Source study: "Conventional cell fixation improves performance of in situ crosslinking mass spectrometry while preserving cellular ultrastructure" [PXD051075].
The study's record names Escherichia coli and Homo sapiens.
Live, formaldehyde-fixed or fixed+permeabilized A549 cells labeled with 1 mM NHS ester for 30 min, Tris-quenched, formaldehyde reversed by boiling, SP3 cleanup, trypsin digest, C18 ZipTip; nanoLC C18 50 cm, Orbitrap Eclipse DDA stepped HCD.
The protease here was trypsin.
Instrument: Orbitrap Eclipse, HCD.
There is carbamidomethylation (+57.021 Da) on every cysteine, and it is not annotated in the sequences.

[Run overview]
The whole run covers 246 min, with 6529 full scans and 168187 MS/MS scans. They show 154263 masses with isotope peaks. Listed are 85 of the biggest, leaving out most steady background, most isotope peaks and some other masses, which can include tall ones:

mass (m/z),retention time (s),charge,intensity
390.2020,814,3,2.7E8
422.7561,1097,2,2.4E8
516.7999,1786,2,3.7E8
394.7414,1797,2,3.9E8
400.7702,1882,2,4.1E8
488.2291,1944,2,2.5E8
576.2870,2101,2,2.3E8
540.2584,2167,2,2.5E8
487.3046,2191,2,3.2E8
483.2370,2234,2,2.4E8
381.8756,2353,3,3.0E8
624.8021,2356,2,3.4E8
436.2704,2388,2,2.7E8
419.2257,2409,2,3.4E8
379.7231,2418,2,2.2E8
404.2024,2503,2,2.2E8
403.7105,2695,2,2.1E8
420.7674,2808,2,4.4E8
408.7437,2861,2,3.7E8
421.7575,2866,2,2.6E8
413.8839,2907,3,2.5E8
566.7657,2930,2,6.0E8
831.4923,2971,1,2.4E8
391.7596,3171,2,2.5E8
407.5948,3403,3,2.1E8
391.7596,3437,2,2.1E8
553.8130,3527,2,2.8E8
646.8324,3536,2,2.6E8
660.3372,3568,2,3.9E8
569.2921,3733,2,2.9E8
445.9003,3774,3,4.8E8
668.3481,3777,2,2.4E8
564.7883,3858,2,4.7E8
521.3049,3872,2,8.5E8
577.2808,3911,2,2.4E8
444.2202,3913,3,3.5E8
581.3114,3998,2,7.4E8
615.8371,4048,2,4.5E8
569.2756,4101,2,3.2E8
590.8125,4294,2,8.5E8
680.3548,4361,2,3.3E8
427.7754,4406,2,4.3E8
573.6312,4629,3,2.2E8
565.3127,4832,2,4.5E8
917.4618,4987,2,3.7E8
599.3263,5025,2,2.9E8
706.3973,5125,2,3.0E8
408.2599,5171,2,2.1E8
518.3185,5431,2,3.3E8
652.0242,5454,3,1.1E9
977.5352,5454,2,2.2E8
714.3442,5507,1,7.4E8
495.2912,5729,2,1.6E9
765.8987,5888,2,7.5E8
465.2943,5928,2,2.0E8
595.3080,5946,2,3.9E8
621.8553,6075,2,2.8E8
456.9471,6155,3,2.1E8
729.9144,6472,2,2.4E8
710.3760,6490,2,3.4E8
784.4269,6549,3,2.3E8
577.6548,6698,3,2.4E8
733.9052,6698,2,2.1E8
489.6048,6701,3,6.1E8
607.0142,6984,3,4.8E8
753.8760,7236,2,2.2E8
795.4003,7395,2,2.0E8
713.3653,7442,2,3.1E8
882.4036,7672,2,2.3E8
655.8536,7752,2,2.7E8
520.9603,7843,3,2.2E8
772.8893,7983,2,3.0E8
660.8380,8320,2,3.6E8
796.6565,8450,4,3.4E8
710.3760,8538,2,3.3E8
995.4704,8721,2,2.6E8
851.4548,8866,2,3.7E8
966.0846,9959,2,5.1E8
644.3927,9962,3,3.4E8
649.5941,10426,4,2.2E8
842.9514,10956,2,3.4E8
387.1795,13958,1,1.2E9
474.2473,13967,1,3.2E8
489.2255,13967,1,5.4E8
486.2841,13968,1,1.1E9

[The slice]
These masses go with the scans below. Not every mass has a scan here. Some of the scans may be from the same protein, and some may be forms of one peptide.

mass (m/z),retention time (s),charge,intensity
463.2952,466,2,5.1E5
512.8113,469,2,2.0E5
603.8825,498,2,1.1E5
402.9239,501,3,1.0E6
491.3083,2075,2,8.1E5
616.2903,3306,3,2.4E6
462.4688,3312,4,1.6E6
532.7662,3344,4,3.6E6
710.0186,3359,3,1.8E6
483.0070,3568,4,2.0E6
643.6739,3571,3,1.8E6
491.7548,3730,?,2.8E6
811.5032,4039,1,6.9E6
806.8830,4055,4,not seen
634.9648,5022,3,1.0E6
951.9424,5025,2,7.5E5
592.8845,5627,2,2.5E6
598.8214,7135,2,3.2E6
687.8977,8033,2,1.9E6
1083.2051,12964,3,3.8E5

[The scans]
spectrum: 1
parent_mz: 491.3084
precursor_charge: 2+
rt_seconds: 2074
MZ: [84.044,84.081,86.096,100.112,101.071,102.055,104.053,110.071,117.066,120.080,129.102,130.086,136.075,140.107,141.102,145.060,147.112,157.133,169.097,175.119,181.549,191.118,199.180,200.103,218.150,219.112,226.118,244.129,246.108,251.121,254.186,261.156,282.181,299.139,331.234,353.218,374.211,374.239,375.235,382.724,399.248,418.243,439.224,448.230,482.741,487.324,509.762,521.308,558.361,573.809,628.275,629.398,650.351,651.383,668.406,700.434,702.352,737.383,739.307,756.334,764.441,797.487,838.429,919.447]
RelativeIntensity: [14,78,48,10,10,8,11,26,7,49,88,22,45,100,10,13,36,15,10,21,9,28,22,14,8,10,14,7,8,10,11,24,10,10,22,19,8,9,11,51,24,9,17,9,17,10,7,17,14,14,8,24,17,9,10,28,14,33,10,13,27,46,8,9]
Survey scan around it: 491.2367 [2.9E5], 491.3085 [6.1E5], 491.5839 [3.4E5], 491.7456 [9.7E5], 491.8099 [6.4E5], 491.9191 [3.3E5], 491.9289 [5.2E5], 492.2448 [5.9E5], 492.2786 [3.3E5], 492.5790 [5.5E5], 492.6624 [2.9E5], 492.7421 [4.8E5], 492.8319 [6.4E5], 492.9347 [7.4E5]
Proposed peptide: K[Propionyl]PAAAGVK[Propionyl]K
How sure: 75%
Other possibilities: [Propionyl]-KPAAAGVK[Propionyl]K - 15%
These differ only in where the modification sits.
From: Histone H1.5 (H1-5, P16401)
Ion assignments, assuming the first: 84.081 = K-NH3 immonium | 129.102 = y1-H2O | 130.086 = y1-NH3 | 147.112 = y1 | 157.133 = a1 | 200.103 = int(AAG) | 254.186 = a2 | 282.181 = b2 | 331.234 = y2 | 353.218 = b3 | 399.248 = y8^2+ | 487.324 = y4 | 558.361 = y5 | 629.398 = y6 | 651.383 = b7 | 700.434 = y7 | 797.487 = y8

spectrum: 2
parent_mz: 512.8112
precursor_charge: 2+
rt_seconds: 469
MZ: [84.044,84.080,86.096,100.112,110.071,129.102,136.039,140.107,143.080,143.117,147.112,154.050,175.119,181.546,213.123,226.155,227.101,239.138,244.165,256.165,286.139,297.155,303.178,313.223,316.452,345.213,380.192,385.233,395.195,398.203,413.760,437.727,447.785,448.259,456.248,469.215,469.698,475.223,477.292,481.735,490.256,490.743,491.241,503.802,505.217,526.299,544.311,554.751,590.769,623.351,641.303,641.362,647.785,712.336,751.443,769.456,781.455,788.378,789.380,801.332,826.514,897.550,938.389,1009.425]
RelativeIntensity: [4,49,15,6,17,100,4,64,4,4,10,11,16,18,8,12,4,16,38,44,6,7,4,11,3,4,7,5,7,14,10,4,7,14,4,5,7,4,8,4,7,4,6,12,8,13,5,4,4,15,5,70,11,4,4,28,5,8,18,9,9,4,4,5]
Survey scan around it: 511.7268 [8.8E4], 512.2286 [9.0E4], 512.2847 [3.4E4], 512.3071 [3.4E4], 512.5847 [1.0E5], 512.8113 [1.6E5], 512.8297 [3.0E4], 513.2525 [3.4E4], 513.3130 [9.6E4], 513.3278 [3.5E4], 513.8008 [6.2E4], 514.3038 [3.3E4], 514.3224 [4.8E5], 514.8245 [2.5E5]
Proposed peptide: AK[Propionyl]KPAGATPK
How sure: 90%
From: Histone H1.5 (H1-5, P16401)
Ion assignments: 84.080 = K-NH3 immonium | 129.102 = y1-H2O | 147.112 = y1 | 226.155 = y2-H2O | 239.138 = b2-NH3 | 244.165 = y2 | 256.165 = b2 | 297.155 = int(PAGA) | 345.213 = y3 | 385.233 = y8^2+ | 398.203 = int(PAGAT) | 456.248 = y5-NH3 | 477.292 = y9^2+ | 503.802 = parent-H2O^2+ | 526.299 = y6-H2O | 544.311 = y6 | 623.351 = y7-H2O | 641.362 = y7 | 751.443 = y8-H2O | 769.456 = y8 | 781.455 = b8

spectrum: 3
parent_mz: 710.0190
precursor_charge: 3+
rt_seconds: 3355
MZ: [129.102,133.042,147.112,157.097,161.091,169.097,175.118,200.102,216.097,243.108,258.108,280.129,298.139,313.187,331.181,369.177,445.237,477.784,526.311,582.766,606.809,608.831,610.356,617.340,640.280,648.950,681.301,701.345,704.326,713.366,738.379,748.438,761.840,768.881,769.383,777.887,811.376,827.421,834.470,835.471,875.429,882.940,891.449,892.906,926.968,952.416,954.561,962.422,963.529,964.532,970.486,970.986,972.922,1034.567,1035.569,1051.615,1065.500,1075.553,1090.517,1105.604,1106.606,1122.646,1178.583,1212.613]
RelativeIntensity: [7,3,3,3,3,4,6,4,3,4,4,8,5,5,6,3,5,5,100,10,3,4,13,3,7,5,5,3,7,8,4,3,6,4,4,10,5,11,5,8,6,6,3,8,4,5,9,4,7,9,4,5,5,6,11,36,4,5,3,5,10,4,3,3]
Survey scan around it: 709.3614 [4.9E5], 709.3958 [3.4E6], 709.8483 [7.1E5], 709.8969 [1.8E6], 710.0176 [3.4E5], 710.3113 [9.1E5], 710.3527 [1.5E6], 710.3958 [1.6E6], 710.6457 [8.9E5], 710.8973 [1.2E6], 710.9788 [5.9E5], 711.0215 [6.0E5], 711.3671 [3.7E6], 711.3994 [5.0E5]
Proposed peptide: TSSAQVEGGVHSLHSYEK[Propionyl]R
How sure: 80%
From: Inosine-5'-monophosphate dehydrogenase 2 (IMPDH2, P12268), if the peptide is right
Ion assignments: 161.091 = a2 | 175.118 = y1 | 258.108 = b3-H2O | 606.809 = y9^2+ | 713.366 = y12^2+ | 738.379 = y5 | 768.881 = y13-H2O^2+ | 769.383 = y13-H2O^2+ isotope | 777.887 = y13^2+ | 827.421 = y14^2+ | 875.429 = y6 | 882.940 = y15-NH3^2+ | 891.449 = y15^2+ | 926.968 = y16^2+ | 970.486 = y17^2+ | 970.986 = y17^2+ isotope | 1075.553 = y8 | 1212.613 = y9

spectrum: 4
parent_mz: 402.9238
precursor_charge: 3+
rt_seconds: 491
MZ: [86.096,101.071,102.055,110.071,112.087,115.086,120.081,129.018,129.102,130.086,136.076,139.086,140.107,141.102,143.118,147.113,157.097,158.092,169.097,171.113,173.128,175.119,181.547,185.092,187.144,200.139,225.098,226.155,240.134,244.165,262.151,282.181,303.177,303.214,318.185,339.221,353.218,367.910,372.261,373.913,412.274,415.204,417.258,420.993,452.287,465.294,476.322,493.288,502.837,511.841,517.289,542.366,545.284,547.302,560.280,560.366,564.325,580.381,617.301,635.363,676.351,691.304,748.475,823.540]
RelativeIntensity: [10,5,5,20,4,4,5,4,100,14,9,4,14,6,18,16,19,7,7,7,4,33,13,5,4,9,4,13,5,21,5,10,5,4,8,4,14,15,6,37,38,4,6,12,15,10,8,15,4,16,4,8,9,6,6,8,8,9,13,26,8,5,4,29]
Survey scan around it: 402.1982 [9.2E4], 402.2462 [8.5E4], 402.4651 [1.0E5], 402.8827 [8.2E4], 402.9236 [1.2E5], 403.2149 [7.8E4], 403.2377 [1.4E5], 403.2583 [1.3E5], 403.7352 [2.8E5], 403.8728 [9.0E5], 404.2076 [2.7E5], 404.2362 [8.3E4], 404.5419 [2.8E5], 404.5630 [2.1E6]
Proposed peptide: SPAKPK[Propionyl]AVKPK
How sure: 90%
From: Histone H1.5 (H1-5, P16401)
Ion assignments: 129.102 = y1-H2O | 130.086 = y1-NH3 | 147.113 = y1 | 157.097 = a2 | 185.092 = b2 | 226.155 = y2-H2O | 244.165 = y2 | 353.218 = int(PK[Propionyl]A) | 372.261 = y3 | 373.913 = y10^3+ | 412.274 = y7^2+ | 452.287 = int(PK[Propionyl]AV) | 476.322 = y8^2+ | 511.841 = y9^2+ | 542.366 = y5 | 560.366 = y10^2+ | 580.381 = int(PK[Propionyl]AVK) | 823.540 = y7

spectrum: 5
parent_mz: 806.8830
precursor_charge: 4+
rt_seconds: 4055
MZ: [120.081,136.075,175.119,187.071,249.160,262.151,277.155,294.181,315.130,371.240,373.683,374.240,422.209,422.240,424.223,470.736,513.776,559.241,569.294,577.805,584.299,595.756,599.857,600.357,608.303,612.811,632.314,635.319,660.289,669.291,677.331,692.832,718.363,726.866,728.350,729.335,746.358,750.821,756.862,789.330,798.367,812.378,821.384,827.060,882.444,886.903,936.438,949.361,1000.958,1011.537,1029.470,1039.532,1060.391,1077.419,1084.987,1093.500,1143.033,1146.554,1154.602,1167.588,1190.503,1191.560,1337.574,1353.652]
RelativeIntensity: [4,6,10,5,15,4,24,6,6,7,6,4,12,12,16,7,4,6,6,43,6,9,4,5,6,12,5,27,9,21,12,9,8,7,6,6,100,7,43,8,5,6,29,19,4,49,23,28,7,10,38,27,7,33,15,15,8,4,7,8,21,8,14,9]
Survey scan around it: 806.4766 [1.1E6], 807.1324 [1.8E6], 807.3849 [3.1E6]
Proposed peptide: RPQYSNPPVQGEVMEGADN[Deamidated]QGAGEQGRPVR
How sure: 98%
From: Y-box-binding protein 1 (YBX1, P67809)
Ion assignments: 136.075 = Y immonium | 175.119 = y1 | 187.071 = int(GE) | 294.181 = int(PPV) | 315.130 = int(QGE) | 371.240 = y3 | 373.683 = b6^2+ | 422.209 = b7^2+ | 422.240 = int(PPVQ) | 470.736 = b8^2+ | 513.776 = y10^2+ | 569.294 = y11-NH3^2+ | 577.805 = y11^2+ | 584.299 = b10^2+ | 608.303 = int(PPVQGE) | 612.811 = b11^2+ | 632.314 = b5 | 635.319 = y12^2+ | 677.331 = b12^2+ | 692.832 = y13^2+ | 718.363 = a6 | 726.866 = b13^2+ | 728.350 = y14^2+ | 729.335 = y21^3+ | 746.358 = b6 | 756.862 = y15^2+ | 812.378 = y16-H2O^2+ | 821.384 = y16^2+ | 827.060 = y24^3+ | 886.903 = y17^2+ | 936.438 = y18^2+ | 1000.958 = y19^2+ | 1011.537 = a9 | 1029.470 = y20^2+ | 1039.532 = b9 | 1084.987 = y21-NH3^2+ | 1093.500 = y21^2+ | 1143.033 = y22^2+ | 1154.602 = y11 | 1167.588 = b10 | 1191.560 = y23^2+ | 1353.652 = b12

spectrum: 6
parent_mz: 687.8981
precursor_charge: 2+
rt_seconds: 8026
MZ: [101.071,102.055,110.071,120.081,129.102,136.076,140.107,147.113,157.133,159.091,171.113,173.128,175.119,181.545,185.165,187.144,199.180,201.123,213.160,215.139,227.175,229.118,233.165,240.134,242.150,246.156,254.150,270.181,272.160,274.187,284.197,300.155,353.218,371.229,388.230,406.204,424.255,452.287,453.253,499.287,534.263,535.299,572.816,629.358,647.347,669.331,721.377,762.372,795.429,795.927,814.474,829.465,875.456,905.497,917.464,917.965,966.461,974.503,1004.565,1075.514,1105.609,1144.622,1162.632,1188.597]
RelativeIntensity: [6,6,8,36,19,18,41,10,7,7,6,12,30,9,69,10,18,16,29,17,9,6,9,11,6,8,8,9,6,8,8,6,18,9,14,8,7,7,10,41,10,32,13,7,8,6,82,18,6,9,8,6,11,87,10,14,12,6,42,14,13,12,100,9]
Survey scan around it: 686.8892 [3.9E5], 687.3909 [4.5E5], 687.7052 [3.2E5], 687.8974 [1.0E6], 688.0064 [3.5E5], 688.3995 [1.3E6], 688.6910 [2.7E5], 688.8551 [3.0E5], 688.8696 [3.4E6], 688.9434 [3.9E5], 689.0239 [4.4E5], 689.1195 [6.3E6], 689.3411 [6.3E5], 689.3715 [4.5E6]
Proposed peptide: VLGTVK[Propionyl]WFNVR
How sure: 90%
From: Y-box-binding protein 1 (YBX1, P67809) (or a close relative)
Ion assignments: 120.081 = F immonium | 159.091 = W immonium | 171.113 = int(LG) | 173.128 = int(TV-CO) | 175.119 = y1 | 185.165 = a2 | 201.123 = int(TV) | 213.160 = b2 | 254.150 = int(LGT-H2O) | 270.181 = b3 | 272.160 = int(LGT) | 274.187 = y2 | 284.197 = int(VK[Propionyl]) | 353.218 = b4-H2O | 371.229 = b4 | 388.230 = y3 | 452.287 = b5-H2O | 453.253 = y6^2+ | 535.299 = y4 | 572.816 = y9-H2O^2+ | 629.358 = y10-H2O^2+ | 721.377 = y5 | 905.497 = y6 | 1004.565 = y7 | 1105.609 = y8 | 1144.622 = y9-H2O | 1162.632 = y9

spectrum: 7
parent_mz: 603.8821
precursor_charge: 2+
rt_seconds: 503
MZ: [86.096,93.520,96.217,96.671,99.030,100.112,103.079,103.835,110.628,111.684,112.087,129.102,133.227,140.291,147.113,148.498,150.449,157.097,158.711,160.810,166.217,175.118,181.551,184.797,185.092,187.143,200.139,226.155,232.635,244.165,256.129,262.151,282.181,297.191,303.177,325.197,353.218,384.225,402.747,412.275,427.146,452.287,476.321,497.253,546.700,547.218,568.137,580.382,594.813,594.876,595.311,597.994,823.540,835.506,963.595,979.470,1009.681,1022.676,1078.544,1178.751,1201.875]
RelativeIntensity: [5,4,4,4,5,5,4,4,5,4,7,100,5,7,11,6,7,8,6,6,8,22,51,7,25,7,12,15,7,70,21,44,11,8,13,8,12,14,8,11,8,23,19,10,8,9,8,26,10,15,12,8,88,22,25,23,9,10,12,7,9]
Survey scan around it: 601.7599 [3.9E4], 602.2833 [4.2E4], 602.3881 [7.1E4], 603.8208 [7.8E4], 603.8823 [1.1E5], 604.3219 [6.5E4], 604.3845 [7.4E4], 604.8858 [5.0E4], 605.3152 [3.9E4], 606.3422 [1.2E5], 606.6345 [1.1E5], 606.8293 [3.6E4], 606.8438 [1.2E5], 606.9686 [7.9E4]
Same neutral mass as scan 4, in a different charge state and at about the same time. The peaks in common include that scan's b2, y1, y2, y7, y7^2+ and y8^2+.
Proposed peptide: SPAKPK[Propionyl]AVKPK
How sure: 80%
From: Histone H1.5 (H1-5, P16401), if the peptide is right
Ion assignments: 129.102 = y1-H2O | 147.113 = y1 | 157.097 = a2 | 185.092 = b2 | 226.155 = y2-H2O | 244.165 = y2 | 256.129 = b3 | 297.191 = int(PAK) | 353.218 = int(PK[Propionyl]A) | 384.225 = b4 | 412.275 = y7^2+ | 452.287 = int(PK[Propionyl]AV) | 476.321 = y8^2+ | 580.382 = int(PK[Propionyl]AVK) | 594.876 = parent-H2O^2+ | 823.540 = y7 | 835.506 = b8 | 963.595 = b9 | 1022.676 = y9

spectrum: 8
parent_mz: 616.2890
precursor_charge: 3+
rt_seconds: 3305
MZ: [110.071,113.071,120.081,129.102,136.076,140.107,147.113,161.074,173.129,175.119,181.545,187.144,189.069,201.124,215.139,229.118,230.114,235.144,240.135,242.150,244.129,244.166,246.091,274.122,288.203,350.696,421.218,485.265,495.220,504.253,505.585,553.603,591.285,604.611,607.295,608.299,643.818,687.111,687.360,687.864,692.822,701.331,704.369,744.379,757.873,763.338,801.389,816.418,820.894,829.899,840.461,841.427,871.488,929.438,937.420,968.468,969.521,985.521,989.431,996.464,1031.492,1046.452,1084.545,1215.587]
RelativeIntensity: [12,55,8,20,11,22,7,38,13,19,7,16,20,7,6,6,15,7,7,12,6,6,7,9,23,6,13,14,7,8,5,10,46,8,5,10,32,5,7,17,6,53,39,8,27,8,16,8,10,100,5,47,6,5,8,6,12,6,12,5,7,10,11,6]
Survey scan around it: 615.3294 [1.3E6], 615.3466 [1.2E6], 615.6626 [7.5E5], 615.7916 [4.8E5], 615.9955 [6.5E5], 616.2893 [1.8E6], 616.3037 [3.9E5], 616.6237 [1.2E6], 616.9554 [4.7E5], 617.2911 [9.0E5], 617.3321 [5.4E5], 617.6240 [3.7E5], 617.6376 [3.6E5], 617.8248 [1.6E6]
Proposed peptide: GMGSLDAMDKHLSSQNR
How sure: 99%
From: Inosine-5'-monophosphate dehydrogenase 2 (IMPDH2, P12268)
Ion assignments: 110.071 = H immonium | 161.074 = a2 | 173.129 = int(SL-CO) | 175.119 = y1 | 189.069 = b2 | 201.124 = int(SL) | 229.118 = int(LD) | 244.129 = int(DK) | 246.091 = b3 | 421.218 = y7^2+ | 485.265 = y8^2+ | 504.253 = y4 | 553.603 = y15^3+ | 591.285 = y5 | 608.299 = y10^2+ | 643.818 = y11^2+ | 692.822 = y12-NH3^2+ | 701.331 = y12^2+ | 704.369 = y6 | 757.873 = y13^2+ | 801.389 = y14^2+ | 820.894 = y15-H2O^2+ | 829.899 = y15^2+ | 841.427 = y7 | 969.521 = y8 | 1084.545 = y9 | 1215.587 = y10

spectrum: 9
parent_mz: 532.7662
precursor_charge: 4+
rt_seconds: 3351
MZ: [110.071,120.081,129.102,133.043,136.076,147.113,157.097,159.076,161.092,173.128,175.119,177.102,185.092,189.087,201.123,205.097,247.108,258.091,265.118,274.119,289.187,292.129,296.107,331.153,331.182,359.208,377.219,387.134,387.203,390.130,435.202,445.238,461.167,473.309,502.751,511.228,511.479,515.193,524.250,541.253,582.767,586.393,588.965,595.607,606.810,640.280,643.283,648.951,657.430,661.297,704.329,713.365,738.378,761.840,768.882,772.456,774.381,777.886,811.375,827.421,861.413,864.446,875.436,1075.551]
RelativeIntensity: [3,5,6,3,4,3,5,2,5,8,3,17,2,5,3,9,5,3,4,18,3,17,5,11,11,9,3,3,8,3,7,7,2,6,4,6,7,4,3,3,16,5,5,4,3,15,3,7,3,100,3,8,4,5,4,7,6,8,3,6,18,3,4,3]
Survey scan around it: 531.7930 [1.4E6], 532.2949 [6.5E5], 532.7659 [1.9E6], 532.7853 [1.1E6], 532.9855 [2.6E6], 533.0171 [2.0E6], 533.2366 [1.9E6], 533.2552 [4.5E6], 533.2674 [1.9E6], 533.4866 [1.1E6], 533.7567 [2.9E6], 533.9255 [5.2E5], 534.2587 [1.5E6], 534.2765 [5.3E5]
Proposed peptide: TSSAQVEGGVHSLHSYEK[Propionyl]R
How sure: 40%
From: Inosine-5'-monophosphate dehydrogenase 2 (IMPDH2, P12268), if the peptide is right
Ion assignments: 110.071 = H immonium | 136.076 = Y immonium | 161.092 = a2 | 175.119 = y1 | 189.087 = b2 | 606.810 = y9^2+ | 713.365 = y12^2+ | 738.378 = y5 | 768.882 = y13-H2O^2+ | 777.886 = y13^2+ | 827.421 = y14^2+ | 875.436 = y6 | 1075.551 = y8

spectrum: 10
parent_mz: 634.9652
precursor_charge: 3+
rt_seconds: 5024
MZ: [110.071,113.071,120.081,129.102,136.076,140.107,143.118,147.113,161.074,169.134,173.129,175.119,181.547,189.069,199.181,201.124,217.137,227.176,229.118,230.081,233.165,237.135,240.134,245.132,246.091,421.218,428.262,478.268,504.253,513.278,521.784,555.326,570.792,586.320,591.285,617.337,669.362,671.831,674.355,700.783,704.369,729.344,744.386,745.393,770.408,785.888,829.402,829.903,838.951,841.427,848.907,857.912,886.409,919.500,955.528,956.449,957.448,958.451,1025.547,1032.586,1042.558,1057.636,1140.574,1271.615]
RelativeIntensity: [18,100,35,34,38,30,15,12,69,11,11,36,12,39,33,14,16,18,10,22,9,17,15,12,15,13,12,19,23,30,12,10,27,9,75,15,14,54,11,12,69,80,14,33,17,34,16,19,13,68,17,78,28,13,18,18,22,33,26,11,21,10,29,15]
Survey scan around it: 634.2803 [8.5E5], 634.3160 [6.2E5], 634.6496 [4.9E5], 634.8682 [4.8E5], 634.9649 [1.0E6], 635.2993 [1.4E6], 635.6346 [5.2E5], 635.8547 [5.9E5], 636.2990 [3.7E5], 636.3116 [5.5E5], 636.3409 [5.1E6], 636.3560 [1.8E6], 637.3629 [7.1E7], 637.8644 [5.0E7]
Relative to scan 8, this peptide measures about 56.03 Da heavier. The peaks in common include that scan's b2, b3, y1, y4, y5, y6, y7 and y7^2+. Shifted by that mass, divided by the ion's charge: that scan's y8 to 1025.547, y8^2+ to 513.278, y9 to 1140.574, y10 to 1271.615, y11^2+ to 671.831.
Proposed peptide: GMGSLDAMDK[Propionyl]HLSSQNR
How sure: 90%
From: Inosine-5'-monophosphate dehydrogenase 2 (IMPDH2, P12268)
Ion assignments: 110.071 = H immonium | 161.074 = a2 | 173.129 = int(SL-CO) | 175.119 = y1 | 189.069 = b2 | 201.124 = int(SL) | 229.118 = int(LD) | 246.091 = b3 | 421.218 = y7^2+ | 504.253 = y4 | 513.278 = y8^2+ | 570.792 = y9^2+ | 591.285 = y5 | 671.831 = y11^2+ | 704.369 = y6 | 729.344 = y12^2+ | 785.888 = y13^2+ | 829.402 = y14^2+ | 829.903 = y14^2+ isotope | 841.427 = y7 | 848.907 = y15-H2O^2+ | 857.912 = y15^2+ | 1025.547 = y8 | 1140.574 = y9 | 1271.615 = y10

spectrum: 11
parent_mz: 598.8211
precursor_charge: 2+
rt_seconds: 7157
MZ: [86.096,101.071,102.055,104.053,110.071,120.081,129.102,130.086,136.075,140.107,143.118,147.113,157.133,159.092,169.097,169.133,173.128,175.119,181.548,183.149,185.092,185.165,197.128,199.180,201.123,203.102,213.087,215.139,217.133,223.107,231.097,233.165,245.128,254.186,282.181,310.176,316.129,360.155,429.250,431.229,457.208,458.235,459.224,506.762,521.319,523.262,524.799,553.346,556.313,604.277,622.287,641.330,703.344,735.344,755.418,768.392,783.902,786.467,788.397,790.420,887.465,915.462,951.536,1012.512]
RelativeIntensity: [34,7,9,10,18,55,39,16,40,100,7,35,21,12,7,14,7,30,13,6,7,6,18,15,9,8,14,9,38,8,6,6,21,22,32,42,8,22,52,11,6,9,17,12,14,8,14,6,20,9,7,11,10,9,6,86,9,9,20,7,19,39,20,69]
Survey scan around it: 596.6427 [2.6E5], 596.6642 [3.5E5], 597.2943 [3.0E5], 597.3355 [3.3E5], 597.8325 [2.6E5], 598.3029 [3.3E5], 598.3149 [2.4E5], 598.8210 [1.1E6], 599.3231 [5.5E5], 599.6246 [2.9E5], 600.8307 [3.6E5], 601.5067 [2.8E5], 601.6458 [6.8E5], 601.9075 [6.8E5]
Proposed peptide: K[Propionyl]PFPDFVYK
How sure: 60%
Other possibilities: [Propionyl]-KPFPDFVYK - 30%
These differ only in where the modification sits.
From: Dihydropyrimidinase-related protein 2 (DPYSL2, Q16555)
Ion assignments, assuming the first: 120.081 = F immonium | 129.102 = y1-H2O | 130.086 = y1-NH3 | 136.075 = Y immonium | 147.113 = y1 | 157.133 = a1 | 185.092 = int(PD-CO) | 213.087 = int(PD) | 217.133 = int(PF-CO) | 245.128 = int(PF) | 254.186 = a2 | 282.181 = b2 | 310.176 = y2 | 360.155 = int(FPD) | 429.250 = b3 | 457.208 = int(PFPD) | 458.235 = y7^2+ | 459.224 = int(PDFV) | 506.762 = y8^2+ | 556.313 = y4 | 604.277 = int(PFPDF) | 622.287 = int(PDFVY) | 641.330 = b5 | 703.344 = int(PFPDFV) | 768.392 = y6 | 788.397 = b6 | 887.465 = b7 | 915.462 = y7 | 1012.512 = y8

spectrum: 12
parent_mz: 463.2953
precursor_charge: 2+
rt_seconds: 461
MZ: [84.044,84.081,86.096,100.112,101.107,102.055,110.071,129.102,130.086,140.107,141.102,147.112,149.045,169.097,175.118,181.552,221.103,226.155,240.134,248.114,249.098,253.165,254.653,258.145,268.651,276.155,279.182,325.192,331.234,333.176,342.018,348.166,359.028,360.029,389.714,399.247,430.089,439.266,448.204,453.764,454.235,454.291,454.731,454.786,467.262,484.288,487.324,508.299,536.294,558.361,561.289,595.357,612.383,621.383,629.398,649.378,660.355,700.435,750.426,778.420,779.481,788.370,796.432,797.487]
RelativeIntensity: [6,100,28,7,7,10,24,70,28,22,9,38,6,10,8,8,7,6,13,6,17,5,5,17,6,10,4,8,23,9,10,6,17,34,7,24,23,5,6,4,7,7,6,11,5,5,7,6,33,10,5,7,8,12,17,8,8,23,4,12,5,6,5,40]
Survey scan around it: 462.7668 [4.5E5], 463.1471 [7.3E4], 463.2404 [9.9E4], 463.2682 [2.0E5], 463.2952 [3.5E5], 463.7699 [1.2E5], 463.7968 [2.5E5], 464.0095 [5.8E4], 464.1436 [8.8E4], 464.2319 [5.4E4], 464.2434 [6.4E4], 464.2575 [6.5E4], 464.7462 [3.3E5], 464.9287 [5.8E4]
Proposed peptide: KPAAAGVK[Propionyl]K
How sure: 90%
From: Histone H1.5 (H1-5, P16401)
Ion assignments: 84.081 = K-NH3 immonium | 101.107 = a1 | 129.102 = y1-H2O | 130.086 = y1-NH3 | 147.112 = y1 | 226.155 = b2 | 240.134 = b6-NH3^2+ | 279.182 = b3-H2O | 331.234 = y2 | 399.247 = y8^2+ | 439.266 = b5 | 454.291 = parent-H2O^2+ | 454.786 = parent-NH3^2+ | 467.262 = int(PAAAGV) | 487.324 = y4 | 558.361 = y5 | 595.357 = b7 | 629.398 = y6 | 700.435 = y7 | 779.481 = b8 | 797.487 = y8

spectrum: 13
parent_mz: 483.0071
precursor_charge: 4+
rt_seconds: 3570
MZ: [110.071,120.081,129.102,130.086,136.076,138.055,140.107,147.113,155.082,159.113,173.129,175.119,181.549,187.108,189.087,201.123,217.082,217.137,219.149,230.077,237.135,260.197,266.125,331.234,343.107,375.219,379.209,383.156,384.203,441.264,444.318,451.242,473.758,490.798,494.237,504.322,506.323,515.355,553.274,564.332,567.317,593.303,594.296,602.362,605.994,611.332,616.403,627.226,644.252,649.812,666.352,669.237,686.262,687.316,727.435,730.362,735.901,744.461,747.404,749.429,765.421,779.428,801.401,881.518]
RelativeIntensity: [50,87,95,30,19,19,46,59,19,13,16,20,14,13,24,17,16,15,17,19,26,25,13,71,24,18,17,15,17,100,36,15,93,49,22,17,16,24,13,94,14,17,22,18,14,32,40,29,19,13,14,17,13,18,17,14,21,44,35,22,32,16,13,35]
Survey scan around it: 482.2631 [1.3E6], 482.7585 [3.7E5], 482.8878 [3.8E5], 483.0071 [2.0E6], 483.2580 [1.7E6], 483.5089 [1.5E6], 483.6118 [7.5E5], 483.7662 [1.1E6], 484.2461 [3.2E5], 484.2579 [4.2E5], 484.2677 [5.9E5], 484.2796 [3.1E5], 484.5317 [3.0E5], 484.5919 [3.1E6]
Proposed peptide: NDTKEDVFVHQTAIK[Propionyl]K
How sure: 90%
From: Y-box-binding protein 1 (YBX1, P67809) (or a close relative)
Ion assignments: 110.071 = H immonium | 120.081 = F immonium | 129.102 = y1-H2O | 130.086 = y1-NH3 | 147.113 = y1 | 189.087 = int(DT-CO) | 217.082 = int(DT) | 230.077 = b2 | 237.135 = int(VH) | 266.125 = int(HQ) | 331.234 = y2 | 384.203 = int(FVH) | 441.264 = y7^2+ | 444.318 = y3 | 490.798 = y8^2+ | 515.355 = y4 | 564.332 = y9^2+ | 567.317 = y14^3+ | 616.403 = y5 | 686.262 = b6-NH3 | 727.435 = y6-NH3 | 735.901 = y12^2+ | 744.461 = y6 | 881.518 = y7

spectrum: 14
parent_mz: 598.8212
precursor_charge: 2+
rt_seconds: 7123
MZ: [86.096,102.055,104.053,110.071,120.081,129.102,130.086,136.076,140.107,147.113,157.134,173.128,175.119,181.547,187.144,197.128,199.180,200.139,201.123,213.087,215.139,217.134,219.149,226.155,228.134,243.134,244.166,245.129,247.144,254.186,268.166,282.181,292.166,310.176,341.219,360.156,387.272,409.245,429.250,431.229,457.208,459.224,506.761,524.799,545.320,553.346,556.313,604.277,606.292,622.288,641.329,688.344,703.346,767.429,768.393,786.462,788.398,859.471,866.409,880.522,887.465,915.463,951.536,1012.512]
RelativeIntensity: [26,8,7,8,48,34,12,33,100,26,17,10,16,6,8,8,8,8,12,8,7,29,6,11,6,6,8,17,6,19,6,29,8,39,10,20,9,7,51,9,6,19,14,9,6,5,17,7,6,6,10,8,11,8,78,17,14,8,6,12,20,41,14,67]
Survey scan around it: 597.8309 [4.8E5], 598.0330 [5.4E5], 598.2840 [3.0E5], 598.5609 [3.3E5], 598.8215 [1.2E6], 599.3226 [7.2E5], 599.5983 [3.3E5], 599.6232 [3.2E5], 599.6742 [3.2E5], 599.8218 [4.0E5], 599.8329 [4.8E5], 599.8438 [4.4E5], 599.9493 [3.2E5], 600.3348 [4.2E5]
Proposed peptide: [Propionyl]-KPFPDFVYK
How sure: 45%
Other possibilities: K[Propionyl]PFPDFVYK - 40%
These differ only in where the modification sits.
From: Dihydropyrimidinase-related protein 2 (DPYSL2, Q16555)
Ion assignments, assuming the first: 120.081 = F immonium | 129.102 = y1-H2O | 130.086 = y1-NH3 | 136.076 = Y immonium | 147.113 = y1 | 157.134 = a1 | 213.087 = int(PD) | 217.134 = int(PF-CO) | 219.149 = int(FV-CO) | 245.129 = int(PF) | 247.144 = int(FV) | 254.186 = a2 | 282.181 = b2 | 292.166 = y2-H2O | 310.176 = y2 | 360.156 = int(FPD) | 409.245 = y3 | 429.250 = b3 | 457.208 = int(PFPD) | 459.224 = int(PDFV) | 506.761 = y8^2+ | 556.313 = y4 | 604.277 = int(PFPDF) | 622.288 = int(PDFVY) | 641.329 = b5 | 703.346 = int(PFPDFV) | 768.393 = y6 | 788.398 = b6 | 859.471 = a7 | 887.465 = b7 | 915.463 = y7 | 1012.512 = y8

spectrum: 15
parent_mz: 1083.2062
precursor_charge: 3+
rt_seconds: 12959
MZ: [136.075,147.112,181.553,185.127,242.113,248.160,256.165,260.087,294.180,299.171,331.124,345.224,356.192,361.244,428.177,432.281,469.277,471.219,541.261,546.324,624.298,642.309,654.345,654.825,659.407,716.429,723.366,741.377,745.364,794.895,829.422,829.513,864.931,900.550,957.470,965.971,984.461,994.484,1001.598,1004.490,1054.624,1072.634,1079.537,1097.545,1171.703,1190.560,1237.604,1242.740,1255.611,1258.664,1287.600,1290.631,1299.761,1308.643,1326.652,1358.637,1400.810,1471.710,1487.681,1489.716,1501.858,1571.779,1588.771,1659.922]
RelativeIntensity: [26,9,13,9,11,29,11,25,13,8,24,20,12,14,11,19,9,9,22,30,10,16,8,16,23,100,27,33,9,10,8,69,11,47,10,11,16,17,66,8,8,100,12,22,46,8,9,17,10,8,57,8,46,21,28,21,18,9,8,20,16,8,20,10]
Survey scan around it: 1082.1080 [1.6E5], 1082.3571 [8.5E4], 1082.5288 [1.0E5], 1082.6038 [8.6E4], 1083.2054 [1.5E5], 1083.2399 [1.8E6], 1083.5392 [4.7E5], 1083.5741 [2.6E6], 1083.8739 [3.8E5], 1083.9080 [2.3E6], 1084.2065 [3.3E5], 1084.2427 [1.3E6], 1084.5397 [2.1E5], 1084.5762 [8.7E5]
Proposed peptide: ALALGASTVMMGSLLAATTEAPGEYFFSDGIR
How sure: 90%
From: Inosine-5'-monophosphate dehydrogenase 2 (IMPDH2, P12268)
Ion assignments: 136.075 = Y immonium | 185.127 = b2 | 256.165 = b3 | 345.224 = y3 | 1004.490 = y8 | 1190.560 = y10 | 1287.600 = y11 | 1358.637 = y12 | 1487.681 = y13 | 1588.771 = y31^2+
Looks chimeric with: SGDAPLTVNELGTAYVSATTGAVATALGLNALTK, charge 3, m/z 1083.24; its peaks: 147.112 = y1 | 248.160 = y2 | 260.087 = b3 | 331.124 = b4 | 361.244 = y3 | 428.177 = b5 | 432.281 = y4 | 541.261 = b6 | 546.324 = y5 | 642.309 = b7 | 659.407 = y6 | 716.429 = y7 | 741.377 = b8 | 829.513 = y8 | 900.550 = y9 | 984.461 = b10 | 1001.598 = y10 | 1072.634 = y11 | 1097.545 = b11 | 1171.703 = y12 | 1242.740 = y13 | 1255.611 = b13 | 1299.761 = y14 | 1326.652 = b14 | 1400.810 = y15 | 1489.716 = b15 | 1501.858 = y16 | 1659.922 = y18

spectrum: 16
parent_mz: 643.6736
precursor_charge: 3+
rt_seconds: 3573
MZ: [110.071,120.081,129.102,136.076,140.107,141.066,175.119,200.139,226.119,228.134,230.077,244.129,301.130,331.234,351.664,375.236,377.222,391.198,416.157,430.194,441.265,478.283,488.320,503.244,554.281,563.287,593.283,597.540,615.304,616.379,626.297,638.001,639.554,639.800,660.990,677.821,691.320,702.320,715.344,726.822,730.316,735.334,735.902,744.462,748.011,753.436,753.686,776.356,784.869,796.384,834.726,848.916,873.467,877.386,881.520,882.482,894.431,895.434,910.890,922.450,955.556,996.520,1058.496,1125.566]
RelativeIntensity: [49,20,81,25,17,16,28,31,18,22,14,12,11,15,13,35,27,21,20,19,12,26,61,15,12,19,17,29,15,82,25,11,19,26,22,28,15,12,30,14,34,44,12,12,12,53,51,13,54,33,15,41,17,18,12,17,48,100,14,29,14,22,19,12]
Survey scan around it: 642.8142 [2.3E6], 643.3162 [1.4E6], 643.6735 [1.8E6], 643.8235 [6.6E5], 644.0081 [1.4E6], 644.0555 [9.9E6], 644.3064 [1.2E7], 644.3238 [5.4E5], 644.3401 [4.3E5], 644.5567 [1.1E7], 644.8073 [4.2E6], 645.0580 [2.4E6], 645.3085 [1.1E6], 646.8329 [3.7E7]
Proposed peptide: NDTKEDVFVHQTAIK[Propionyl]K
How sure: 35%
From: Y-box-binding protein 1 (YBX1, P67809) (or a close relative), if the peptide is right
Ion assignments: 110.071 = H immonium | 120.081 = F immonium | 129.102 = y1-H2O | 230.077 = b2 | 331.234 = y2 | 441.265 = y7^2+ | 593.283 = b10^2+ | 638.001 = parent-NH3^3+ | 735.902 = y12^2+ | 744.462 = y6 | 881.520 = y7

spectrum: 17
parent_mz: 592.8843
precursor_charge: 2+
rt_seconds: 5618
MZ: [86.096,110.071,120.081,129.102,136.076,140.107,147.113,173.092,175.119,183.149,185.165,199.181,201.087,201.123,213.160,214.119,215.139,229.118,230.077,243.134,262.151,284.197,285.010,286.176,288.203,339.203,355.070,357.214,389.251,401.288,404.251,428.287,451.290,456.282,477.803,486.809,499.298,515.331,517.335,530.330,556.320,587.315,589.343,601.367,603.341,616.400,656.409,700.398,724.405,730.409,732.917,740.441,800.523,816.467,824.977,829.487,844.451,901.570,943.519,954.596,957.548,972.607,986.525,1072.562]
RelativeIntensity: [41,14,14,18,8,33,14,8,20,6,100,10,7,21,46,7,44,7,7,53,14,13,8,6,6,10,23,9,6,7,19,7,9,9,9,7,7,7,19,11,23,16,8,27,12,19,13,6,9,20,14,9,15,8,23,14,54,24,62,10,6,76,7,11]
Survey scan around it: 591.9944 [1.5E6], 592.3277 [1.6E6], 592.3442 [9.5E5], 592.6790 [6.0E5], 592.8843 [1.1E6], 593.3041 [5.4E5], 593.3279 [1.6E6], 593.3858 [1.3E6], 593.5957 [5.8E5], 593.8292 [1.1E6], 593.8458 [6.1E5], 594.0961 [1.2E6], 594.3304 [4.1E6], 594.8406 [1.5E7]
Proposed peptide: VIATK[Propionyl]VLGTVK
How sure: 65%
Other possibilities: VLATK[Propionyl]VLGTVK - 20%
Leucine and isoleucine cannot be told apart here.
From: Y-box-binding protein 1 (YBX1, P67809) (or a close relative)
Ion assignments, assuming the first: 86.096 = L/I immonium | 129.102 = y1-H2O | 147.113 = y1 | 185.165 = a2 | 213.160 = b2 | 284.197 = b3 | 286.176 = int(IAT) | 339.203 = int(ATK[Propionyl]-H2O) | 357.214 = int(ATK[Propionyl]) | 404.251 = y4 | 451.290 = y8^2+ | 456.282 = int(ATK[Propionyl]V) | 477.803 = y9-H2O^2+ | 486.809 = y9^2+ | 517.335 = y5 | 616.400 = y6 | 800.523 = y7 | 901.570 = y8 | 954.596 = y9-H2O | 972.607 = y9

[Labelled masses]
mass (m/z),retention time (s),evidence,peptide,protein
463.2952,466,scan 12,KPAAAGVK[Propionyl]K,H1-5
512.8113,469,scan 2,AK[Propionyl]KPAGATPK,H1-5
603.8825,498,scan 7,SPAKPK[Propionyl]AVKPK (uncertain),"H1-5, if the peptide is right"
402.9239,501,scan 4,SPAKPK[Propionyl]AVKPK,H1-5
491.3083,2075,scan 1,K[Propionyl]PAAAGVK[Propionyl]K (site uncertain),H1-5
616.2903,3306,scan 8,GMGSLDAMDKHLSSQNR,IMPDH2
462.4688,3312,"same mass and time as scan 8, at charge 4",GMGSLDAMDKHLSSQNR,IMPDH2
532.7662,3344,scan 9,TSSAQVEGGVHSLHSYEK[Propionyl]R (only a guess),"IMPDH2, if the peptide is right"
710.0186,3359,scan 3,TSSAQVEGGVHSLHSYEK[Propionyl]R (uncertain),"IMPDH2, if the peptide is right"
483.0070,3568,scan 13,NDTKEDVFVHQTAIK[Propionyl]K,YBX1 (or a close relative)
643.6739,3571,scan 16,NDTKEDVFVHQTAIK[Propionyl]K (only a guess),"YBX1 (or a close relative), if the peptide is right"
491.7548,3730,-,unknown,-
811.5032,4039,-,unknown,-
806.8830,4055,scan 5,RPQYSNPPVQGEVMEGADN[Deamidated]QGAGEQGRPVR,YBX1
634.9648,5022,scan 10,GMGSLDAMDK[Propionyl]HLSSQNR,IMPDH2
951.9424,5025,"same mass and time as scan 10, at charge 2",GMGSLDAMDK[Propionyl]HLSSQNR,IMPDH2
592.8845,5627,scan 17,VIATK[Propionyl]VLGTVK (I or L uncertain),YBX1 (or a close relative)
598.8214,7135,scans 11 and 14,K[Propionyl]PFPDFVYK (site uncertain),DPYSL2
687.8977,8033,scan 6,VLGTVK[Propionyl]WFNVR,YBX1 (or a close relative)
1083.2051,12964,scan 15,ALALGASTVMMGSLLAATTEAPGEYFFSDGIR,IMPDH2

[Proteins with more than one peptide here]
- Scans 1, 2, 4 and 12: 3 peptides of Histone H1.5 (H1-5, P16401). These scans cover residues 131-140, 161-169 and 189-199 of its 226 residues. Scan 7 may belong here too.
- Scans 5, 6, 13 and 17: 4 peptides of Y-box-binding protein 1 (YBX1, P67809). These scans cover residues 54-69, 78-93 and 205-234 of its 324 residues. 3 of the peptides could also come from a close relative. Scan 16 may belong here too.
- Scans 8, 10 and 15: 2 peptides of Inosine-5'-monophosphate dehydrogenase 2 (IMPDH2, P12268). These scans cover residues 376-407 and 413-429 of its 514 residues. Scans 3 and 9 may belong here too.